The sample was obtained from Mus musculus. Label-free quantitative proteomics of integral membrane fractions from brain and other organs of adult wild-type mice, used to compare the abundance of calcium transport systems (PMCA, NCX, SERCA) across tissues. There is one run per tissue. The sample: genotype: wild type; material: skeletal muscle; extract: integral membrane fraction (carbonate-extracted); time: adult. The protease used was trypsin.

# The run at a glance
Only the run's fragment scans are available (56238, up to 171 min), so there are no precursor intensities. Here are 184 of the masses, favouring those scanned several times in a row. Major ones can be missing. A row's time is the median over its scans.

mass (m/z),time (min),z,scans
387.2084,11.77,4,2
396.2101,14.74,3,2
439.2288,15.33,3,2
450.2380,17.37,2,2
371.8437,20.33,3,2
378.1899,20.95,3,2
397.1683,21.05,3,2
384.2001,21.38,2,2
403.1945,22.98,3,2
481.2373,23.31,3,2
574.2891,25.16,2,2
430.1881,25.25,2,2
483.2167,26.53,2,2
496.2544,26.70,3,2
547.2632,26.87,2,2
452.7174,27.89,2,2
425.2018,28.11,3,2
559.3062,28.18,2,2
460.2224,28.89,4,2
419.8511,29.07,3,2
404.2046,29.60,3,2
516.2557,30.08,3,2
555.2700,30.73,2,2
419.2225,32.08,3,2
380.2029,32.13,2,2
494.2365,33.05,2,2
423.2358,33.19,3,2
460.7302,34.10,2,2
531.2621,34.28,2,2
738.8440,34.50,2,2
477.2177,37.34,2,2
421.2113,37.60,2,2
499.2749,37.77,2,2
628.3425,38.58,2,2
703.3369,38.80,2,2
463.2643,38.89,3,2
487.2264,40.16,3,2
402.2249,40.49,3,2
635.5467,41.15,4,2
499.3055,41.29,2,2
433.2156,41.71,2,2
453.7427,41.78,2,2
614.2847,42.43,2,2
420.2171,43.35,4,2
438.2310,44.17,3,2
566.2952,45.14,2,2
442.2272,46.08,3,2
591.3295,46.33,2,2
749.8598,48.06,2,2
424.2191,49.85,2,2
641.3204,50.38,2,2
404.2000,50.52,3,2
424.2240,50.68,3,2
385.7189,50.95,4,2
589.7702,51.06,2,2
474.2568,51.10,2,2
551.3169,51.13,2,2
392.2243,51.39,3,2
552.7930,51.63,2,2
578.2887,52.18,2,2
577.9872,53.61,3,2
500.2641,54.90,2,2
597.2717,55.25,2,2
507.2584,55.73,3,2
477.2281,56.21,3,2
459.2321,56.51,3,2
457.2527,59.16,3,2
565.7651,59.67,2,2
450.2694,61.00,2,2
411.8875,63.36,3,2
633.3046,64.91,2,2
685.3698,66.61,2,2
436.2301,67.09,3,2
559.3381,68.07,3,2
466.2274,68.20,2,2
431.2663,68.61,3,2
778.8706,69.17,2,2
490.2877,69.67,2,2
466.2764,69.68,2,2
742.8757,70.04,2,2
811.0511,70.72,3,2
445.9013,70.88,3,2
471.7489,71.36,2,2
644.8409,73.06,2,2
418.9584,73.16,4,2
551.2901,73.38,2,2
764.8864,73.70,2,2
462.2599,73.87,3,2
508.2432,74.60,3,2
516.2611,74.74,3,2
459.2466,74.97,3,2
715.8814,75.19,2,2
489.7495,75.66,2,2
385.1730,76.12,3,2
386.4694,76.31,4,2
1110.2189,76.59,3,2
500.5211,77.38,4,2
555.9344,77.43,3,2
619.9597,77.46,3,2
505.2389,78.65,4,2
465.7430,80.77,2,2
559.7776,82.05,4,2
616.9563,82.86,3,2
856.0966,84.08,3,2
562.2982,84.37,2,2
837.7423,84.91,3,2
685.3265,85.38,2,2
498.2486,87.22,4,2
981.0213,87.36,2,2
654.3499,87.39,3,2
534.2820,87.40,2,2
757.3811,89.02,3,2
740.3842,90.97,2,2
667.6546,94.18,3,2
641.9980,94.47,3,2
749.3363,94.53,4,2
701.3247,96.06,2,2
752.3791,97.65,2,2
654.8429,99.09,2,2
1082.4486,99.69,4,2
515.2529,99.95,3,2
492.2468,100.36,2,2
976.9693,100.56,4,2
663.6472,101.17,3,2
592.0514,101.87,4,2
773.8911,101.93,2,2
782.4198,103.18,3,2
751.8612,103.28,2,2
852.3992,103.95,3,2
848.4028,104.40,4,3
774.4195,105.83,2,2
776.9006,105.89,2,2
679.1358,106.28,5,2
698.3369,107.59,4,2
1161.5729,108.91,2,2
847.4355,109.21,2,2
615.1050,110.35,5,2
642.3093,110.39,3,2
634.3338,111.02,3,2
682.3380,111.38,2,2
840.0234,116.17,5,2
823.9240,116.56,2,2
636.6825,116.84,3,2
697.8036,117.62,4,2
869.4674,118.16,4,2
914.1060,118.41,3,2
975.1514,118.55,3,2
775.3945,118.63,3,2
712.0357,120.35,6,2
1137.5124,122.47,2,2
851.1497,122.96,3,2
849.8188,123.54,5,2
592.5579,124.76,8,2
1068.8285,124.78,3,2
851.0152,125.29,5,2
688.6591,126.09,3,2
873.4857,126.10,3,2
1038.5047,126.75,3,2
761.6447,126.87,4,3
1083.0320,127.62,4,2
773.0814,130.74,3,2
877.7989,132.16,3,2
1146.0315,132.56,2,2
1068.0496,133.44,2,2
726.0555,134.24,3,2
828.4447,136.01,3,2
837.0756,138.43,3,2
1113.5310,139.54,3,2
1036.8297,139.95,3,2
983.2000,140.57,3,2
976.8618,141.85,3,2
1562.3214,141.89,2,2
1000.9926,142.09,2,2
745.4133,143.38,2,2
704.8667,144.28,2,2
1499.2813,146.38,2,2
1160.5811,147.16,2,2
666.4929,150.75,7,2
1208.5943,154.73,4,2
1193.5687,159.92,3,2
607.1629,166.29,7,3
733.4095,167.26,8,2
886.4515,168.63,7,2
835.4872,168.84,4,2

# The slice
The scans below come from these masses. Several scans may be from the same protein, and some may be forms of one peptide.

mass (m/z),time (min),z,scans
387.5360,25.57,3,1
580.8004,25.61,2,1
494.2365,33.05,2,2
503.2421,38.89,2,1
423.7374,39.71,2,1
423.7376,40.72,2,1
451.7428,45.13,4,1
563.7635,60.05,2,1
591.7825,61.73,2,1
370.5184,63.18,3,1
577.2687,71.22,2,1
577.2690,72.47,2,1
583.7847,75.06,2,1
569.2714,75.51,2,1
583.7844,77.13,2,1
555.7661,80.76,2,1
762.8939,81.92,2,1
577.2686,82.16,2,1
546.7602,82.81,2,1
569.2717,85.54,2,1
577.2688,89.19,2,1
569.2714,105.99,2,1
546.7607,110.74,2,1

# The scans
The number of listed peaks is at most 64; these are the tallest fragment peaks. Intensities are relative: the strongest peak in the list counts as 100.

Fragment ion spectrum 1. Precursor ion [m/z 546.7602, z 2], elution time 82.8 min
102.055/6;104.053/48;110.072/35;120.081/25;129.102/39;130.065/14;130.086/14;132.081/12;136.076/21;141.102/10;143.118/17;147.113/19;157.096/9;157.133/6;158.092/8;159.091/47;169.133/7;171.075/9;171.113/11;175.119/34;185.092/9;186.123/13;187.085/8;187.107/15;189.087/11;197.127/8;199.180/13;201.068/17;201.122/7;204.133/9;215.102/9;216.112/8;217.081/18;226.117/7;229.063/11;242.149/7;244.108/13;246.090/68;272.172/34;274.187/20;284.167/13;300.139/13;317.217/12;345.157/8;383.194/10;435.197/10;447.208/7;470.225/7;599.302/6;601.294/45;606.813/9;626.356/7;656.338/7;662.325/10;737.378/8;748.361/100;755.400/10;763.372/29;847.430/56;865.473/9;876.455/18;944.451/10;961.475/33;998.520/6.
Suggested sequence: MNVFN[-17.0265]TEVR
Match probability: 65%
Could also be: another sequence or form (confidence 35%)
Labelled peaks: 102.055 imm(E), 104.053 imm(M), 120.081 imm(F), 158.092 y1-NH3, 175.119 y1, 229.063 b2-NH3, 246.090 b2, 274.187 y2, 345.157 b3, 601.294 y5, 748.361 y6, 847.430 y7, 944.451 y8-NH3, 961.475 y8

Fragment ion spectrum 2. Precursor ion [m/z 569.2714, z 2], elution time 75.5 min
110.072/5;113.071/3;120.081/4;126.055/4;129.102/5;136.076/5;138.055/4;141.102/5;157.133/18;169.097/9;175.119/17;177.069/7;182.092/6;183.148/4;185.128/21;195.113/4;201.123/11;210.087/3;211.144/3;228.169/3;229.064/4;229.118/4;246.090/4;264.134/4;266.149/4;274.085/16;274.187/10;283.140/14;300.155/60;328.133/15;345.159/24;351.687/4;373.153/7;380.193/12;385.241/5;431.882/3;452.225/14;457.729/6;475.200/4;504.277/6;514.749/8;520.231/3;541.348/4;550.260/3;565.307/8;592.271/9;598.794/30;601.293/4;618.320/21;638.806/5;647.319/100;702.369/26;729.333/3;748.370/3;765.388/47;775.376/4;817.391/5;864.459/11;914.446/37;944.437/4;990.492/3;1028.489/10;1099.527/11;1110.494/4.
Suggested sequence: [+27.9949]-MNVFNTEVR
Match probability: 90%
Labelled peaks: 120.081 imm(F), 175.119 y1, 246.090 a2, 274.085 b2, 274.187 y2, 345.159 a3, 373.153 b3, 504.277 y4, 601.293 y5-NH3, 618.320 y5, 765.388 y6, 864.459 y7

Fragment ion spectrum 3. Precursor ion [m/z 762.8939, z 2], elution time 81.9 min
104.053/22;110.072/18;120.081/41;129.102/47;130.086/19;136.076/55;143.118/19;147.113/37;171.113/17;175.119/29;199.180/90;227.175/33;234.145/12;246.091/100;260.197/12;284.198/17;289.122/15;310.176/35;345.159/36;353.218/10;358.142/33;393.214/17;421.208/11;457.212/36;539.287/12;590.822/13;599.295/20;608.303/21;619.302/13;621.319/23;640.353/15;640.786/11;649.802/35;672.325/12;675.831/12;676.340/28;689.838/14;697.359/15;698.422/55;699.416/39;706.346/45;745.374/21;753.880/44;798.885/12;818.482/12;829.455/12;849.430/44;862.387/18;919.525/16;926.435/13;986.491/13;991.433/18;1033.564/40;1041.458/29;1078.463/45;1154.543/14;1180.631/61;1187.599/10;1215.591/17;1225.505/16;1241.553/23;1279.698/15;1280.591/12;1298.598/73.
Suggested sequence: MNVFNTEVRSLSK
Match probability: 99%
Labelled peaks: 104.053 imm(M), 120.081 imm(F), 129.102 y1-H2O, 130.086 y1-NH3, 147.113 y1, 234.145 y2, 246.091 b2, 345.159 b3, 590.822 y10++, 640.353 y11++, 689.838 b12++, 919.525 y8, 1033.564 y9, 1180.631 y10, 1279.698 y11

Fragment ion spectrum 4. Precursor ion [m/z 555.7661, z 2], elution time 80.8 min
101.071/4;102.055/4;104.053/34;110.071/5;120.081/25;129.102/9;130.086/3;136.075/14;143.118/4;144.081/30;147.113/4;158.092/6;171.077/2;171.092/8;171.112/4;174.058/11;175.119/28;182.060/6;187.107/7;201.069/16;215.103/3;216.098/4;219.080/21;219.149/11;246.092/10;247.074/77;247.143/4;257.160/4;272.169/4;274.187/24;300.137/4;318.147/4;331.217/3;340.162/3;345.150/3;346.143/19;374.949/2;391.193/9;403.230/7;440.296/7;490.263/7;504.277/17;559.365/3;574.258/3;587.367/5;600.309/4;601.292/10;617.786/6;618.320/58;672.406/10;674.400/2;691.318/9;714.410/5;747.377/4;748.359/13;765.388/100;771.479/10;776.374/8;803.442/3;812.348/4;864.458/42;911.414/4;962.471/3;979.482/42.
Against scan 2, this peptide measures about 27.01 Da lighter. Shared peaks include scan 2's y1, y2, y4, y5, y6 and y7. Shifted by that mass: scan 2's b2 to 247.074, b3 to 346.143.
Suggested sequence: MN[+0.9840]VFNTEVR
Match probability: 99%
Labelled peaks: 102.055 imm(E), 104.053 imm(M), 120.081 imm(F), 158.092 y1-NH3, 175.119 y1, 187.107 int N[+0.9840]V-CO, 215.103 int N[+0.9840]V, 216.098 int NT, 219.080 a2, 219.149 int VF-CO, 247.074 b2, 247.143 int VF, 257.160 y2-NH3, 274.187 y2, 318.147 a3, 346.143 b3, 403.230 y3, 504.277 y4, 600.309 y5-H2O, 601.292 y5-NH3, 618.320 y5, 747.377 y6-H2O, 748.359 y6-NH3, 765.388 y6, 864.458 y7, 979.482 y8

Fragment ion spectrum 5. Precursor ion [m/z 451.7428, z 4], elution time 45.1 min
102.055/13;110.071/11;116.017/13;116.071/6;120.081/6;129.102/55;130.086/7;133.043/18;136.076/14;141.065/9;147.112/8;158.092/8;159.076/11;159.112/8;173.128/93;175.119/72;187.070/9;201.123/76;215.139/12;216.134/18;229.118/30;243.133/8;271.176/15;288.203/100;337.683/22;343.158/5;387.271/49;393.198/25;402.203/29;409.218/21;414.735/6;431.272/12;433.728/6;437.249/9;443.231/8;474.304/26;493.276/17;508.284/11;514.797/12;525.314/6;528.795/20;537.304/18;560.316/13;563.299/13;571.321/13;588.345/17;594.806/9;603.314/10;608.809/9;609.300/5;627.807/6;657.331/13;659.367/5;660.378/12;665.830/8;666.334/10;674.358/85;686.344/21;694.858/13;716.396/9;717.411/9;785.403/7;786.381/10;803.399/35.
Suggested sequence: SLSKVERANAC[+57.0215]NSVIR
Match probability: 99%
Labelled peaks: 102.055 imm(E), 133.043 imm(C(cam)), 158.092 y1-NH3, 173.128 a2, 175.119 y1, 201.123 b2, 216.134 int SK, 229.118 int VE, 271.176 y2-NH3, 288.203 y2, 387.271 y3, 474.304 y4, 493.276 b9++, 528.795 b10++, 571.321 y5-NH3, 588.345 y5, 608.809 b11++, 665.830 b12++, 666.334 b12++ isotope, 686.344 y12-NH3++, 694.858 y12++

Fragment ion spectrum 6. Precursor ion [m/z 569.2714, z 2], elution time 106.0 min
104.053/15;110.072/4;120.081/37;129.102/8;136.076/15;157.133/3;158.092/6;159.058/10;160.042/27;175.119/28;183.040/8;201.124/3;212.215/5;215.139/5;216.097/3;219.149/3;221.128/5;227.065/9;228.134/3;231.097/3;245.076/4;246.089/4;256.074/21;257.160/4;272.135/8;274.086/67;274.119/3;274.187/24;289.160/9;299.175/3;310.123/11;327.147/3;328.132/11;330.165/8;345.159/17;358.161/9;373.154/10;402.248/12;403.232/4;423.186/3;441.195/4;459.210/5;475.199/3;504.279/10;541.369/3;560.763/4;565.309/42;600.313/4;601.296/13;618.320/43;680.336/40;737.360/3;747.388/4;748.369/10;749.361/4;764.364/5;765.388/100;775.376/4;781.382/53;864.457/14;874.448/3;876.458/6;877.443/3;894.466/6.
The same precursor as scan 2, but 30 min later. The peaks in common include that scan's b2, b3, y1, y2, y4, y5, y6 and y7.
Suggested sequence: [+27.9949]-MNVFNTEVR
Match probability: 90%
Labelled peaks: 104.053 imm(M), 120.081 imm(F), 158.092 y1-NH3, 160.042 b1, 175.119 y1, 216.097 int NT, 231.097 int TE, 246.089 a2, 256.074 b2-H2O, 257.160 y2-NH3, 274.086 b2, 274.187 y2, 330.165 int TEV, 345.159 a3, 373.154 b3, 403.232 y3, 504.279 y4, 560.763 p-NH3++, 600.313 y5-H2O, 601.296 y5-NH3, 618.320 y5, 748.369 y6-NH3, 765.388 y6, 864.457 y7

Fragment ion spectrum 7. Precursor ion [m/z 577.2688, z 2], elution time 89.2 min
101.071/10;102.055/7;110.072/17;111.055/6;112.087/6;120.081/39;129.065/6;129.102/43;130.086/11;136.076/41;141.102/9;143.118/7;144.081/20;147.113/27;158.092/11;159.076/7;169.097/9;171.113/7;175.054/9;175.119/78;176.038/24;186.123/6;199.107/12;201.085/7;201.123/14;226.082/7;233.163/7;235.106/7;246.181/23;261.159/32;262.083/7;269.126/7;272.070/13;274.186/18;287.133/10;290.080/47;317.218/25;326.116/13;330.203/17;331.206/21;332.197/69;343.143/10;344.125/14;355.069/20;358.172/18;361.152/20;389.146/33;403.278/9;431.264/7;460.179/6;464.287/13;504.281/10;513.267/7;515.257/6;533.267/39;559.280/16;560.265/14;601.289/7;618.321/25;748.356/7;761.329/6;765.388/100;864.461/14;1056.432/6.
Relative to scan 2, the neutral mass is about 15.99 Da heavier. Recurring here: that scan's y1, y2, y4, y5, y6 and y7. Moved by the same mass: scan 2's b2 to 290.080, b3 to 389.146.
Suggested sequence: [+27.9949]-M[+15.9949]NVFNTEVR
Match probability: 90%
Labelled peaks: 102.055 imm(E), 112.087 imm(R-NH3), 120.081 imm(F), 158.092 y1-NH3, 175.119 y1, 176.038 b1, 226.082 b2-CH4SO, 262.083 a2, 272.070 b2-H2O, 274.186 y2, 290.080 b2, 361.152 a3, 389.146 b3, 504.281 y4, 601.289 y5-NH3, 618.321 y5, 748.356 y6-NH3, 765.388 y6, 864.461 y7

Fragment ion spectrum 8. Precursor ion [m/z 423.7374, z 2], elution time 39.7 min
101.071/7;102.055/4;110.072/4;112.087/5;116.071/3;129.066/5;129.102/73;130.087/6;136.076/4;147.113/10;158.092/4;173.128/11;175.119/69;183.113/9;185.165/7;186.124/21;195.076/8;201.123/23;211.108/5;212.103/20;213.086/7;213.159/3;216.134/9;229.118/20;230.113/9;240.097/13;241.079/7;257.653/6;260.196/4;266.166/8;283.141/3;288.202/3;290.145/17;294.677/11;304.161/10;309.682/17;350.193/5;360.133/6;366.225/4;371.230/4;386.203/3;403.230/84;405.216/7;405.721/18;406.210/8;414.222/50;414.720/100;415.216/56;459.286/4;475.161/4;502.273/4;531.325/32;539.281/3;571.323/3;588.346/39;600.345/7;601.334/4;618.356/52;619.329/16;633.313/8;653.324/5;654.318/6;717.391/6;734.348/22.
Suggested sequence: S[+27.9949]LSKVER
Match probability: 45%
Could also be: [+27.9949]-SLSKVER (confidence 45%)
The peaks do not settle the modification site.
Labelled peaks for the first candidate: 102.055 imm(E), 112.087 imm(R-NH3), 158.092 y1-NH3, 175.119 y1, 201.123 a2, 211.108 b2-H2O, 229.118 b2, 257.653 y4-NH3++, 266.166 y4++, 304.161 y2, 309.682 y5++, 366.225 y6++, 386.203 y3-NH3, 403.230 y3, 531.325 y4, 600.345 y5-H2O, 601.334 y5-NH3, 618.356 y5

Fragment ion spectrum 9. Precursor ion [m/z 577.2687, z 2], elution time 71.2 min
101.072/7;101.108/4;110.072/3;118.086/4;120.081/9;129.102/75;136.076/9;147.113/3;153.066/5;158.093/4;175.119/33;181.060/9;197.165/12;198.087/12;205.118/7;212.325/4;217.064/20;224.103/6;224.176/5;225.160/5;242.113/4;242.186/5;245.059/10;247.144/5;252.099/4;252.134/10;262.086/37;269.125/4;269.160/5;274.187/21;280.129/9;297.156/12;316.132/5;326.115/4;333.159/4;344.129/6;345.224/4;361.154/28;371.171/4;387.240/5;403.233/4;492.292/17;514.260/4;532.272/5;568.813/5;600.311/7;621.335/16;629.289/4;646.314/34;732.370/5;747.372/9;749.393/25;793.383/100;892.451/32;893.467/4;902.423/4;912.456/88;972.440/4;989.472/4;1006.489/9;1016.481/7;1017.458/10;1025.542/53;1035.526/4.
Against scan 6, the neutral mass is about 15.99 Da heavier. The peaks in common include scan 6's y1, y2 and y3.
Suggested sequence: M[+15.9949]NVFNT[+27.9949]EVR
Match probability: 90%
Labelled peaks: 120.081 imm(F), 158.093 y1-NH3, 175.119 y1, 198.087 b2-CH4SO, 245.059 b2-NH3, 262.086 b2, 274.187 y2, 297.156 b3-CH4SO, 333.159 a3, 344.129 b3-NH3, 361.154 b3, 403.233 y3, 514.260 y4-H2O, 532.272 y4, 629.289 y5-NH3, 646.314 y5, 793.383 y6, 892.451 y7, 989.472 y8-NH3, 1006.489 y8

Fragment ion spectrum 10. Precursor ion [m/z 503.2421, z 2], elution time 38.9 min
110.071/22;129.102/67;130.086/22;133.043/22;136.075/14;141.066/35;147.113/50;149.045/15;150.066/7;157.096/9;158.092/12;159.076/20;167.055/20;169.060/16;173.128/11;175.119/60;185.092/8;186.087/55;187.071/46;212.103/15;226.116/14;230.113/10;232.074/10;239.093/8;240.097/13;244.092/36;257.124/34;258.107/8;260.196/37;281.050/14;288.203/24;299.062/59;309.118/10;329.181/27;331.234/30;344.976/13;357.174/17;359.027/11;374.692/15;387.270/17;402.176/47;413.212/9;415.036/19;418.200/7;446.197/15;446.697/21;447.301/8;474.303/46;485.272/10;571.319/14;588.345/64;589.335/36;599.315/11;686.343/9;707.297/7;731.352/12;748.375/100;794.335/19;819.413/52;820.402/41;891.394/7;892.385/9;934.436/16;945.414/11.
Against scan 5, the neutral mass is about 798.47 Da lighter. The peaks in common include that scan's y1, y2, y3, y4 and y5.
Suggested sequence: AN[+0.9840]AC[+57.0215]NSVIR
Match probability: 95%
Labelled peaks: 133.043 imm(C(cam)), 158.092 y1-NH3, 159.076 a2, 169.060 b2-H2O, 175.119 y1, 187.071 b2, 230.113 a3, 240.097 b3-H2O, 258.107 b3, 288.203 y2, 374.692 y6++, 387.270 y3, 474.303 y4, 571.319 y5-NH3, 588.345 y5, 731.352 y6-NH3, 748.375 y6, 819.413 y7, 934.436 y8

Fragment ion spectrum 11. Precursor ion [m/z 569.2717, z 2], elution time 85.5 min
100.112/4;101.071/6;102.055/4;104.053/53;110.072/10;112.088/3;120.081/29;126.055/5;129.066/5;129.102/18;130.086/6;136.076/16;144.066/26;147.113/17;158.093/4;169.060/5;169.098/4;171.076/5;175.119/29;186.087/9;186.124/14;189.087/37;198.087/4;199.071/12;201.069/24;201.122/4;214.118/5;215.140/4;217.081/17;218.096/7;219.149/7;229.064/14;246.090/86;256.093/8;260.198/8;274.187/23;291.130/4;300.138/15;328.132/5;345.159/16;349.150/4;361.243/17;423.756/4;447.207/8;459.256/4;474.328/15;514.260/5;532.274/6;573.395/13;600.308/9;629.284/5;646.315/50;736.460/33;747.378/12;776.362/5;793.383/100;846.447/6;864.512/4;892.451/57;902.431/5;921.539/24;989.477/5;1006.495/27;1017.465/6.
Against scan 9, this peptide measures about 15.99 Da lighter. The peaks in common include scan 9's y1, y2, y4, y5, y6, y7 and y8. Moved by the same mass: scan 9's b2 to 246.090, b3 to 345.159.
Suggested sequence: MNVFNT[+27.9949]EVR
Match probability: 90%
Labelled peaks: 102.055 imm(E), 104.053 imm(M), 112.088 imm(R-NH3), 120.081 imm(F), 158.093 y1-NH3, 175.119 y1, 186.124 int NV-CO, 214.118 int NV, 218.096 a2, 229.064 b2-NH3, 246.090 b2, 274.187 y2, 328.132 b3-NH3, 345.159 b3, 514.260 y4-H2O, 532.274 y4, 629.284 y5-NH3, 646.315 y5, 776.362 y6-NH3, 793.383 y6, 892.451 y7, 989.477 y8-NH3, 1006.495 y8

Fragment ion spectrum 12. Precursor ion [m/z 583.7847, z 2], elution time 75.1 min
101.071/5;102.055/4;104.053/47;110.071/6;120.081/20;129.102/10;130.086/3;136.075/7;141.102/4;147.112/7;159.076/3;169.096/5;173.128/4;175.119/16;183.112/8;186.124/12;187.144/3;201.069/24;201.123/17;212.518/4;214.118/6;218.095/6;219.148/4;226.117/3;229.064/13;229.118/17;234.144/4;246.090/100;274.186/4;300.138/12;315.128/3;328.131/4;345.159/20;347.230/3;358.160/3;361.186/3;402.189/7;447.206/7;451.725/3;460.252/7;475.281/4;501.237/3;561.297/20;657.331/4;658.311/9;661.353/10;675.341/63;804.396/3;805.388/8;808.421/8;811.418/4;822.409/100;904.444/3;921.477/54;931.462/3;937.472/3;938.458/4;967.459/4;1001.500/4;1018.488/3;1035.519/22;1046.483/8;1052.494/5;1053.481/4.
Compared with scan 11, the neutral mass is about 29.03 Da heavier. Shared peaks include that scan's b2, b3, y1 and y2. Shifted by that mass: that scan's y4 to 561.297, y5 to 675.341, y6 to 822.409, y7 to 921.477, y8 to 1035.519.
Suggested sequence: MNVFNTE[+57.0215]VR
Match probability: 90%
Labelled peaks: 104.053 imm(M), 120.081 imm(F), 175.119 y1, 186.124 int NV-CO, 214.118 int NV, 218.095 a2, 229.064 b2-NH3, 246.090 b2, 274.186 y2, 328.131 b3-NH3, 345.159 b3, 361.186 int NVF, 460.252 y3, 561.297 y4, 657.331 y5-H2O, 658.311 y5-NH3, 675.341 y5, 804.396 y6-H2O, 805.388 y6-NH3, 822.409 y6, 904.444 y7-NH3, 921.477 y7, 1018.488 y8-NH3, 1035.519 y8

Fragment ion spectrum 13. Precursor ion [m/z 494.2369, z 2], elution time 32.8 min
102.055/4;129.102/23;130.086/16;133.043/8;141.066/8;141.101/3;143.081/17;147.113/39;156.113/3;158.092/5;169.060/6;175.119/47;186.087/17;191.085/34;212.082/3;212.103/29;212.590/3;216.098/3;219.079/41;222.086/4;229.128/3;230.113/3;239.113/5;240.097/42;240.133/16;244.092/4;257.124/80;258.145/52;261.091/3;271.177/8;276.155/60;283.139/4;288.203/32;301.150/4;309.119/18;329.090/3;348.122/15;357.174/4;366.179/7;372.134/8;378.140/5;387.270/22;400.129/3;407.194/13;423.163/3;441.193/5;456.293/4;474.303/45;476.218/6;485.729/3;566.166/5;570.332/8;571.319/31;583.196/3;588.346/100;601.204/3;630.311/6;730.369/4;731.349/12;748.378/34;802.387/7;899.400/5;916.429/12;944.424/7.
Suggested sequence: no reliable match

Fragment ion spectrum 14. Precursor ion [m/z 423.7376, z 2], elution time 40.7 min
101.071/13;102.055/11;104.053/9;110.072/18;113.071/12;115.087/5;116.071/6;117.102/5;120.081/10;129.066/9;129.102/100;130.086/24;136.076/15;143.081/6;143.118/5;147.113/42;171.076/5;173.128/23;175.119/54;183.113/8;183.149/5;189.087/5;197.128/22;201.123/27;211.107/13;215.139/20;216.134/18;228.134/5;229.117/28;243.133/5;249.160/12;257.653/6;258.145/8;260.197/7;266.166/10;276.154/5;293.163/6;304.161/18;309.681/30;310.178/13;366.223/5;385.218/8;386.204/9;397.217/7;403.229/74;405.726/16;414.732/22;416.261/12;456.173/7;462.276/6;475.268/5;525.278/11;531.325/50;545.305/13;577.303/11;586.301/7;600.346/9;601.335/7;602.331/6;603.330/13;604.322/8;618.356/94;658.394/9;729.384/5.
Suggested sequence: [+27.9949]-SLSKVER
Match probability: 80%
Could also be: S[+27.9949]LSKVER (confidence 10%)
The peaks do not settle the modification site.
Labelled peaks for the first candidate: 102.055 imm(E), 175.119 y1, 201.123 a2, 211.107 b2-H2O, 216.134 int SK, 229.117 b2, 257.653 y4-NH3++, 266.166 y4++, 304.161 y2, 309.681 y5++, 366.223 y6++, 385.218 y3-H2O, 386.204 y3-NH3, 403.229 y3, 414.732 p-H2O++, 531.325 y4, 600.346 y5-H2O, 601.335 y5-NH3, 618.356 y5

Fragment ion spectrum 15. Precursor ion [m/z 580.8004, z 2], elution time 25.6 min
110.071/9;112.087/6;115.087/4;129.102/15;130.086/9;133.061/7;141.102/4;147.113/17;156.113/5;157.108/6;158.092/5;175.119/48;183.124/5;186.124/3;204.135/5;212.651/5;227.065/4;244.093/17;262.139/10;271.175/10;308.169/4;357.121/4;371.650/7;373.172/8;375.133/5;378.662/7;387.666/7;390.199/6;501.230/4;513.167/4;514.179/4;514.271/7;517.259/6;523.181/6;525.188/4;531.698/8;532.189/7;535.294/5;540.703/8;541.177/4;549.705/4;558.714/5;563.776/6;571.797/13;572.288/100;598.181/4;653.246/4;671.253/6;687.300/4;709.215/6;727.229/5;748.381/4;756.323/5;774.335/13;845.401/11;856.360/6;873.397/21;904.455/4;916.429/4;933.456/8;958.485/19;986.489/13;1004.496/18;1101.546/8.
Suggested sequence: RANAC[+57.0215]NSVIR
Match probability: 99%
Labelled peaks: 112.087 imm(R-NH3), 157.108 y1-H2O, 158.092 y1-NH3, 175.119 y1, 271.175 y2-NH3, 378.662 b7-H2O++, 387.666 b7++, 571.797 p-H2O++, 572.288 p-NH3++, 687.300 b6, 748.381 y6, 756.323 b7-H2O, 774.335 b7, 845.401 a8, 856.360 b8-NH3, 873.397 b8, 916.429 y8-NH3, 933.456 y8, 958.485 a9, 986.489 b9, 1004.496 y9

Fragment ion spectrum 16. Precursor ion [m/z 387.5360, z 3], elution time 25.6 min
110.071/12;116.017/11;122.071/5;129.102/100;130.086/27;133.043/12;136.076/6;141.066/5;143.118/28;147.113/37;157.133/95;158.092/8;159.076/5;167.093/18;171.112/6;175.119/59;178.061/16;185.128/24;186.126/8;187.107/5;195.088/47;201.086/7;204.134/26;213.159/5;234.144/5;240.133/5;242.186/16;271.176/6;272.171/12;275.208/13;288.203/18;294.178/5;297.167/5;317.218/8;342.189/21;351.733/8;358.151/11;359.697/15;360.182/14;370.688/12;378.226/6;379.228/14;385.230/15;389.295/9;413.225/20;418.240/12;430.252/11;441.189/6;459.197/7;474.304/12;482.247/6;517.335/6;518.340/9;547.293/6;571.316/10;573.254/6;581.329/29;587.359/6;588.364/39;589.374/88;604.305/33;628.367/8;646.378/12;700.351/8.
Compared with scan 5, the neutral mass is about 643.36 Da lighter. The peaks in common include scan 5's y1, y2 and y4.
Suggested sequence: RANAC[+57.0215]NSVIR
Match probability: 90%
Labelled peaks: 133.043 imm(C(cam)), 158.092 y1-NH3, 175.119 y1, 271.176 y2-NH3, 288.203 y2, 342.189 b3, 385.230 a4, 413.225 b4, 474.304 y4, 571.316 y5-NH3, 573.254 b5

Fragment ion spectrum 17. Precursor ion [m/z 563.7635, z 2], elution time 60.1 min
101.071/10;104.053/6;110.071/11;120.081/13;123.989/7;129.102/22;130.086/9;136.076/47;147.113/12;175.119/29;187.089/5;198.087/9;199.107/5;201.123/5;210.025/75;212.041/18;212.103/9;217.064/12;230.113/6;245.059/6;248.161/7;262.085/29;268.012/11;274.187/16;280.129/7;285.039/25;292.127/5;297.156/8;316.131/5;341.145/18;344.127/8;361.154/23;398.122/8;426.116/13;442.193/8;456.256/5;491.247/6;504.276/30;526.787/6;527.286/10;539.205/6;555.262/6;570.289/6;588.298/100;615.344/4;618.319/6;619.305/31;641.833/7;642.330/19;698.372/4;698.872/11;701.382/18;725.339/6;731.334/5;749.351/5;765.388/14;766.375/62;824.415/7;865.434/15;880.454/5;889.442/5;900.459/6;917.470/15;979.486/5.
Against scan 4, the neutral mass is about 15.99 Da heavier. Recurring here: scan 4's y1, y2, y4 and y8.
Suggested sequence: M[+15.9949]NVFN[+0.9840]TEVR
Match probability: 98%
Labelled peaks: 104.053 imm(M), 120.081 imm(F), 175.119 y1, 198.087 b2-CH4SO, 245.059 b2-NH3, 262.085 b2, 274.187 y2, 297.156 b3-CH4SO, 344.127 b3-NH3, 361.154 b3, 504.276 y4, 619.305 y5, 749.351 y6-NH3, 766.375 y6, 865.434 y7, 979.486 y8

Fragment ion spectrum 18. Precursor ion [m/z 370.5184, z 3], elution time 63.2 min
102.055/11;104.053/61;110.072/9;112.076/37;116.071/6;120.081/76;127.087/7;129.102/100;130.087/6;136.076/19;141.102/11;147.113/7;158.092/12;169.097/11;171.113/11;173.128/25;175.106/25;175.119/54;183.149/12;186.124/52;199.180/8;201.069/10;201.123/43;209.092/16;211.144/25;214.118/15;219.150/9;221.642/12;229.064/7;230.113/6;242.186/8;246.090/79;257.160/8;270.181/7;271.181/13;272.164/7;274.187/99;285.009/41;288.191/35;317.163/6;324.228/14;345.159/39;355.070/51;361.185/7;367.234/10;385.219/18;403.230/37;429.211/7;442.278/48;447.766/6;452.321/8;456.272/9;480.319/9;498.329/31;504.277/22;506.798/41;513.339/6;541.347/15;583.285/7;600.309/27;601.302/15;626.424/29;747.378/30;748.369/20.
Compared with scan 12, the neutral mass is about 57.02 Da lighter. The peaks in common include scan 12's b2, b3, y1 and y2. Moved by the same mass: that scan's y3 to 403.230, y4 to 504.277.
Suggested sequence: MNVFNTEVR
Match probability: 99%
Labelled peaks: 102.055 imm(E), 104.053 imm(M), 120.081 imm(F), 158.092 y1-NH3, 175.119 y1, 186.124 int NV-CO, 214.118 int NV, 229.064 b2-NH3, 246.090 b2, 257.160 y2-NH3, 274.187 y2, 317.163 a3, 345.159 b3, 361.185 int NVF, 385.219 y3-H2O, 403.230 y3, 504.277 y4, 600.309 y5-H2O, 747.378 y6-H2O, 748.369 y6-NH3

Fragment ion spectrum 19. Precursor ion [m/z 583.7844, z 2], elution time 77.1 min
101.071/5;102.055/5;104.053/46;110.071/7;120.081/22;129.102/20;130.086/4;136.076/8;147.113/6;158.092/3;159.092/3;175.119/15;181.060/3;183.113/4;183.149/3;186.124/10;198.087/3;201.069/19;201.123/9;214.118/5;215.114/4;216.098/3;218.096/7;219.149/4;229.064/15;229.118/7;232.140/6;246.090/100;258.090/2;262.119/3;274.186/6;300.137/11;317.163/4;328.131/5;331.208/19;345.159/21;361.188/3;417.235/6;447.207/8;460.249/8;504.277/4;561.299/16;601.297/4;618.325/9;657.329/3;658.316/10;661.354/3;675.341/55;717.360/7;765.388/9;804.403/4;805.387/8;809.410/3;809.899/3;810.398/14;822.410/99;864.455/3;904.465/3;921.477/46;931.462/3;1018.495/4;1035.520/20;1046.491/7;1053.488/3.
The same precursor as scan 12, but 2 min later. The peaks in common include scan 12's y1, y2, y3, y4, y5, y6, y7 and y8.
Suggested sequence: MNVFNTE[+57.0215]VR
Match probability: 70%
Could also be: another sequence or form (confidence 30%)
Labelled peaks: 104.053 imm(M), 120.081 imm(F), 158.092 y1-NH3, 175.119 y1, 186.124 int NV-CO, 198.087 int NT-H2O, 214.118 int NV, 216.098 int NT, 218.096 a2, 229.064 b2-NH3, 246.090 b2, 262.119 int FN, 274.186 y2, 317.163 a3, 328.131 b3-NH3, 345.159 b3, 361.188 int NVF, 460.249 y3, 561.299 y4, 657.329 y5-H2O, 658.316 y5-NH3, 675.341 y5, 804.403 y6-H2O, 805.387 y6-NH3, 822.410 y6, 921.477 y7, 1018.495 y8-NH3, 1035.520 y8

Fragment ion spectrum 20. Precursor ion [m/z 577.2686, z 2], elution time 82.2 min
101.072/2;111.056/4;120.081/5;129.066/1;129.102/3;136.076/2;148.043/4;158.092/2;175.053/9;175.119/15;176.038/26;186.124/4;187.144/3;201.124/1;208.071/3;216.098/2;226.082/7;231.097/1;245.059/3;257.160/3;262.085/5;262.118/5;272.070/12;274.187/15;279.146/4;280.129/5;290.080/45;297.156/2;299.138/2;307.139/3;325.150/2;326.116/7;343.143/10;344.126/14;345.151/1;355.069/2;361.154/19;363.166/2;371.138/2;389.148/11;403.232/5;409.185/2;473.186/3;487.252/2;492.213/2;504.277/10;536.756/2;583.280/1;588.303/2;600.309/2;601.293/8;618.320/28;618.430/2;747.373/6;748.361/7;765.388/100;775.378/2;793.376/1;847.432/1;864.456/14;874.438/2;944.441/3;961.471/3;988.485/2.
The same precursor as scan 9, but 11 min later. A modification may sit on another residue here, which would move the fragments between the two sites. The peaks in common include scan 9's y1, y2 and y3.
Suggested sequence: [+27.9949]-M[+15.9949]NVFNTEVR
Match probability: 90%
Labelled peaks: 120.081 imm(F), 148.043 a1, 158.092 y1-NH3, 175.119 y1, 176.038 b1, 216.098 int NT, 226.082 b2-CH4SO, 231.097 int TE, 257.160 y2-NH3, 262.085 a2, 262.118 int FN, 272.070 b2-H2O, 274.187 y2, 290.080 b2, 325.150 b3-CH4SO, 361.154 a3, 363.166 int FNT, 371.138 b3-H2O, 389.148 b3, 403.232 y3, 487.252 y4-NH3, 504.277 y4, 600.309 y5-H2O, 601.293 y5-NH3, 618.320 y5, 747.373 y6-H2O, 748.361 y6-NH3, 765.388 y6, 847.432 y7-NH3, 864.456 y7, 961.471 y8-NH3

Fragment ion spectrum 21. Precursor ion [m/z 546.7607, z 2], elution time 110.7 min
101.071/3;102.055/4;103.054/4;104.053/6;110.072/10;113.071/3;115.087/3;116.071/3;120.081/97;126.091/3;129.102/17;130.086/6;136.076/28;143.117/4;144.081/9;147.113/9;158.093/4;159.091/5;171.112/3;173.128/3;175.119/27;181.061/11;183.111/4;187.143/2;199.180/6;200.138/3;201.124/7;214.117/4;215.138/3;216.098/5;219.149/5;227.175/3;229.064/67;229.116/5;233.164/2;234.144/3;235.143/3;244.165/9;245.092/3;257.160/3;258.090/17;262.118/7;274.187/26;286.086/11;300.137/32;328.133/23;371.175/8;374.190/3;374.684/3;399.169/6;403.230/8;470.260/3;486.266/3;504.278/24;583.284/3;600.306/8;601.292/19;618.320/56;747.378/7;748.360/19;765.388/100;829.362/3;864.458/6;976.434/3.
Compared with scan 18, the neutral mass is about 17.03 Da lighter. Shared peaks include scan 18's y1, y2, y3 and y4. Moved by the same mass: scan 18's b2 to 229.064, b3 to 328.133.
Suggested sequence: MN[-17.0265]VFNTEVR
Match probability: 75%
Could also be: another sequence or form (confidence 25%)
Labelled peaks: 102.055 imm(E), 104.053 imm(M), 120.081 imm(F), 158.093 y1-NH3, 175.119 y1, 201.124 int EV-CO, 216.098 int NT, 229.064 b2, 229.116 int EV, 257.160 y2-NH3, 262.118 int FN, 274.187 y2, 300.137 a3, 328.133 b3, 374.190 y6-H2O++, 374.684 y6-NH3++, 403.230 y3, 486.266 y4-H2O, 504.278 y4, 600.306 y5-H2O, 601.292 y5-NH3, 618.320 y5, 747.378 y6-H2O, 748.360 y6-NH3, 765.388 y6, 864.458 y7

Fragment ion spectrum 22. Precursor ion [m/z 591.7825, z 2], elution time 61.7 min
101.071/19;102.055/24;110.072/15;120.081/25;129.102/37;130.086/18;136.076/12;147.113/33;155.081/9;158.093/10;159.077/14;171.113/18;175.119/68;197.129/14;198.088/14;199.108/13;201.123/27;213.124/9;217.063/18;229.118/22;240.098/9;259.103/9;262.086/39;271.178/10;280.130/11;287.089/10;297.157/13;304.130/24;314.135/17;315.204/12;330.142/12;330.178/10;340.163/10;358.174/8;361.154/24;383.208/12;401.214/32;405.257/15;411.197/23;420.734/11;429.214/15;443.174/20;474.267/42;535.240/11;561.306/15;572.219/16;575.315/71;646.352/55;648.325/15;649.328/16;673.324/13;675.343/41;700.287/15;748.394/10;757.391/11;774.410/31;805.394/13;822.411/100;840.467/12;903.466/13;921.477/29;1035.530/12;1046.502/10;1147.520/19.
Against scan 12, the neutral mass is about 16.00 Da heavier. The peaks in common include scan 12's y1, y5, y6, y7 and y8. Moved by the same mass: scan 12's b2 to 262.086, b3 to 361.154.
Suggested sequence: M[+15.9949]NVFNTE[+57.0215]VR
Match probability: 70%
Could also be: another sequence or form (confidence 30%)
Labelled peaks: 120.081 imm(F), 158.093 y1-NH3, 175.119 y1, 198.088 b2-CH4SO, 262.086 b2, 297.157 b3-CH4SO, 361.154 b3, 675.343 y5, 822.411 y6, 903.466 y7-H2O, 921.477 y7, 1035.530 y8

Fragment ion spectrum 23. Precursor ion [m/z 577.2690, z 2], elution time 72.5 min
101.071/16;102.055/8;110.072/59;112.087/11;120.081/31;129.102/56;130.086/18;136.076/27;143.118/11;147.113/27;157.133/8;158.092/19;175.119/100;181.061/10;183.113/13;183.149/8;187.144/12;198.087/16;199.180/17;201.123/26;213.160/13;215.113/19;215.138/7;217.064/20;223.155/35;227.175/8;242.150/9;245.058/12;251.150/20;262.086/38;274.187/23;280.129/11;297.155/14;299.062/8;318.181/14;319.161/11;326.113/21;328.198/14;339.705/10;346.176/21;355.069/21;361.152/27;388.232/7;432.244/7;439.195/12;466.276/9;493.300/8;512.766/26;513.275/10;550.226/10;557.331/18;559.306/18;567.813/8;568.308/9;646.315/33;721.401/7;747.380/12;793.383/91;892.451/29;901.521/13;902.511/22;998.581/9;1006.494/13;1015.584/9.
Same precursor as scan 9. The peaks in common include scan 9's b2, b3, y1, y2, y5, y6, y7 and y8.
Suggested sequence: M[+15.9949]NVFNT[+27.9949]EVR
Match probability: 85%
Could also be: another sequence or form (confidence 15%)
Labelled peaks: 102.055 imm(E), 112.087 imm(R-NH3), 120.081 imm(F), 158.092 y1-NH3, 175.119 y1, 198.087 b2-CH4SO, 245.058 b2-NH3, 262.086 b2, 274.187 y2, 297.155 b3-CH4SO, 361.152 b3, 646.315 y5, 793.383 y6, 892.451 y7, 1006.494 y8

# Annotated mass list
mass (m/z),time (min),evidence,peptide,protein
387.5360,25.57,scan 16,RANAC[+57.0215]NSVIR,Atp2a1
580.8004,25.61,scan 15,RANAC[+57.0215]NSVIR,Atp2a1
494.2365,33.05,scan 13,not assigned,-
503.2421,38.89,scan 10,AN[+0.9840]AC[+57.0215]NSVIR,Atp2a1
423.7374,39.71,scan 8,S[+27.9949]LSKVER (site uncertain),Atp2a1 (or a close relative)
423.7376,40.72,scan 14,[+27.9949]-SLSKVER (site uncertain),Atp2a1 (or a close relative)
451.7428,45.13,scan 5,SLSKVERANAC[+57.0215]NSVIR,Atp2a1
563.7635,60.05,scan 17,M[+15.9949]NVFN[+0.9840]TEVR,Atp2a1
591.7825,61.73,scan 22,M[+15.9949]NVFNTE[+57.0215]VR (uncertain),"Atp2a1, if the peptide is right"
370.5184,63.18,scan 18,MNVFNTEVR,Atp2a1
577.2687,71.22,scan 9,M[+15.9949]NVFNT[+27.9949]EVR,Atp2a1
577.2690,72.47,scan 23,M[+15.9949]NVFNT[+27.9949]EVR,Atp2a1
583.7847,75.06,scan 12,MNVFNTE[+57.0215]VR,Atp2a1
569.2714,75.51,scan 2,[+27.9949]-MNVFNTEVR,Atp2a1
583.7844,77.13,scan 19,MNVFNTE[+57.0215]VR (uncertain),"Atp2a1, if the peptide is right"
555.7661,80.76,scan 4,MN[+0.9840]VFNTEVR,Atp2a1
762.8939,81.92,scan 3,MNVFNTEVRSLSK,Atp2a1
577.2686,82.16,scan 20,[+27.9949]-M[+15.9949]NVFNTEVR,Atp2a1
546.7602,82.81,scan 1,MNVFN[-17.0265]TEVR (uncertain),"Atp2a1, if the peptide is right"
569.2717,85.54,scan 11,MNVFNT[+27.9949]EVR,Atp2a1
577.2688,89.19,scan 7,[+27.9949]-M[+15.9949]NVFNTEVR,Atp2a1
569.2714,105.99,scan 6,[+27.9949]-MNVFNTEVR,Atp2a1
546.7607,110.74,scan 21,MN[-17.0265]VFNTEVR (uncertain),"Atp2a1, if the peptide is right"

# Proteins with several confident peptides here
- Scans 2, 3, 4, 5, 6, 7, 8, 9, 10, 11, 12, 14, 15, 16, 17, 18, 20 and 23: 6 peptides of Sarcoplasmic/endoplasmic reticulum calcium ATPase 1 (Atp2a1, Q8R429). These scans cover residues 452-476 of its 994 residues. 1 of the peptides could also come from a close relative. Scans 1, 19, 21 and 22 may belong here too.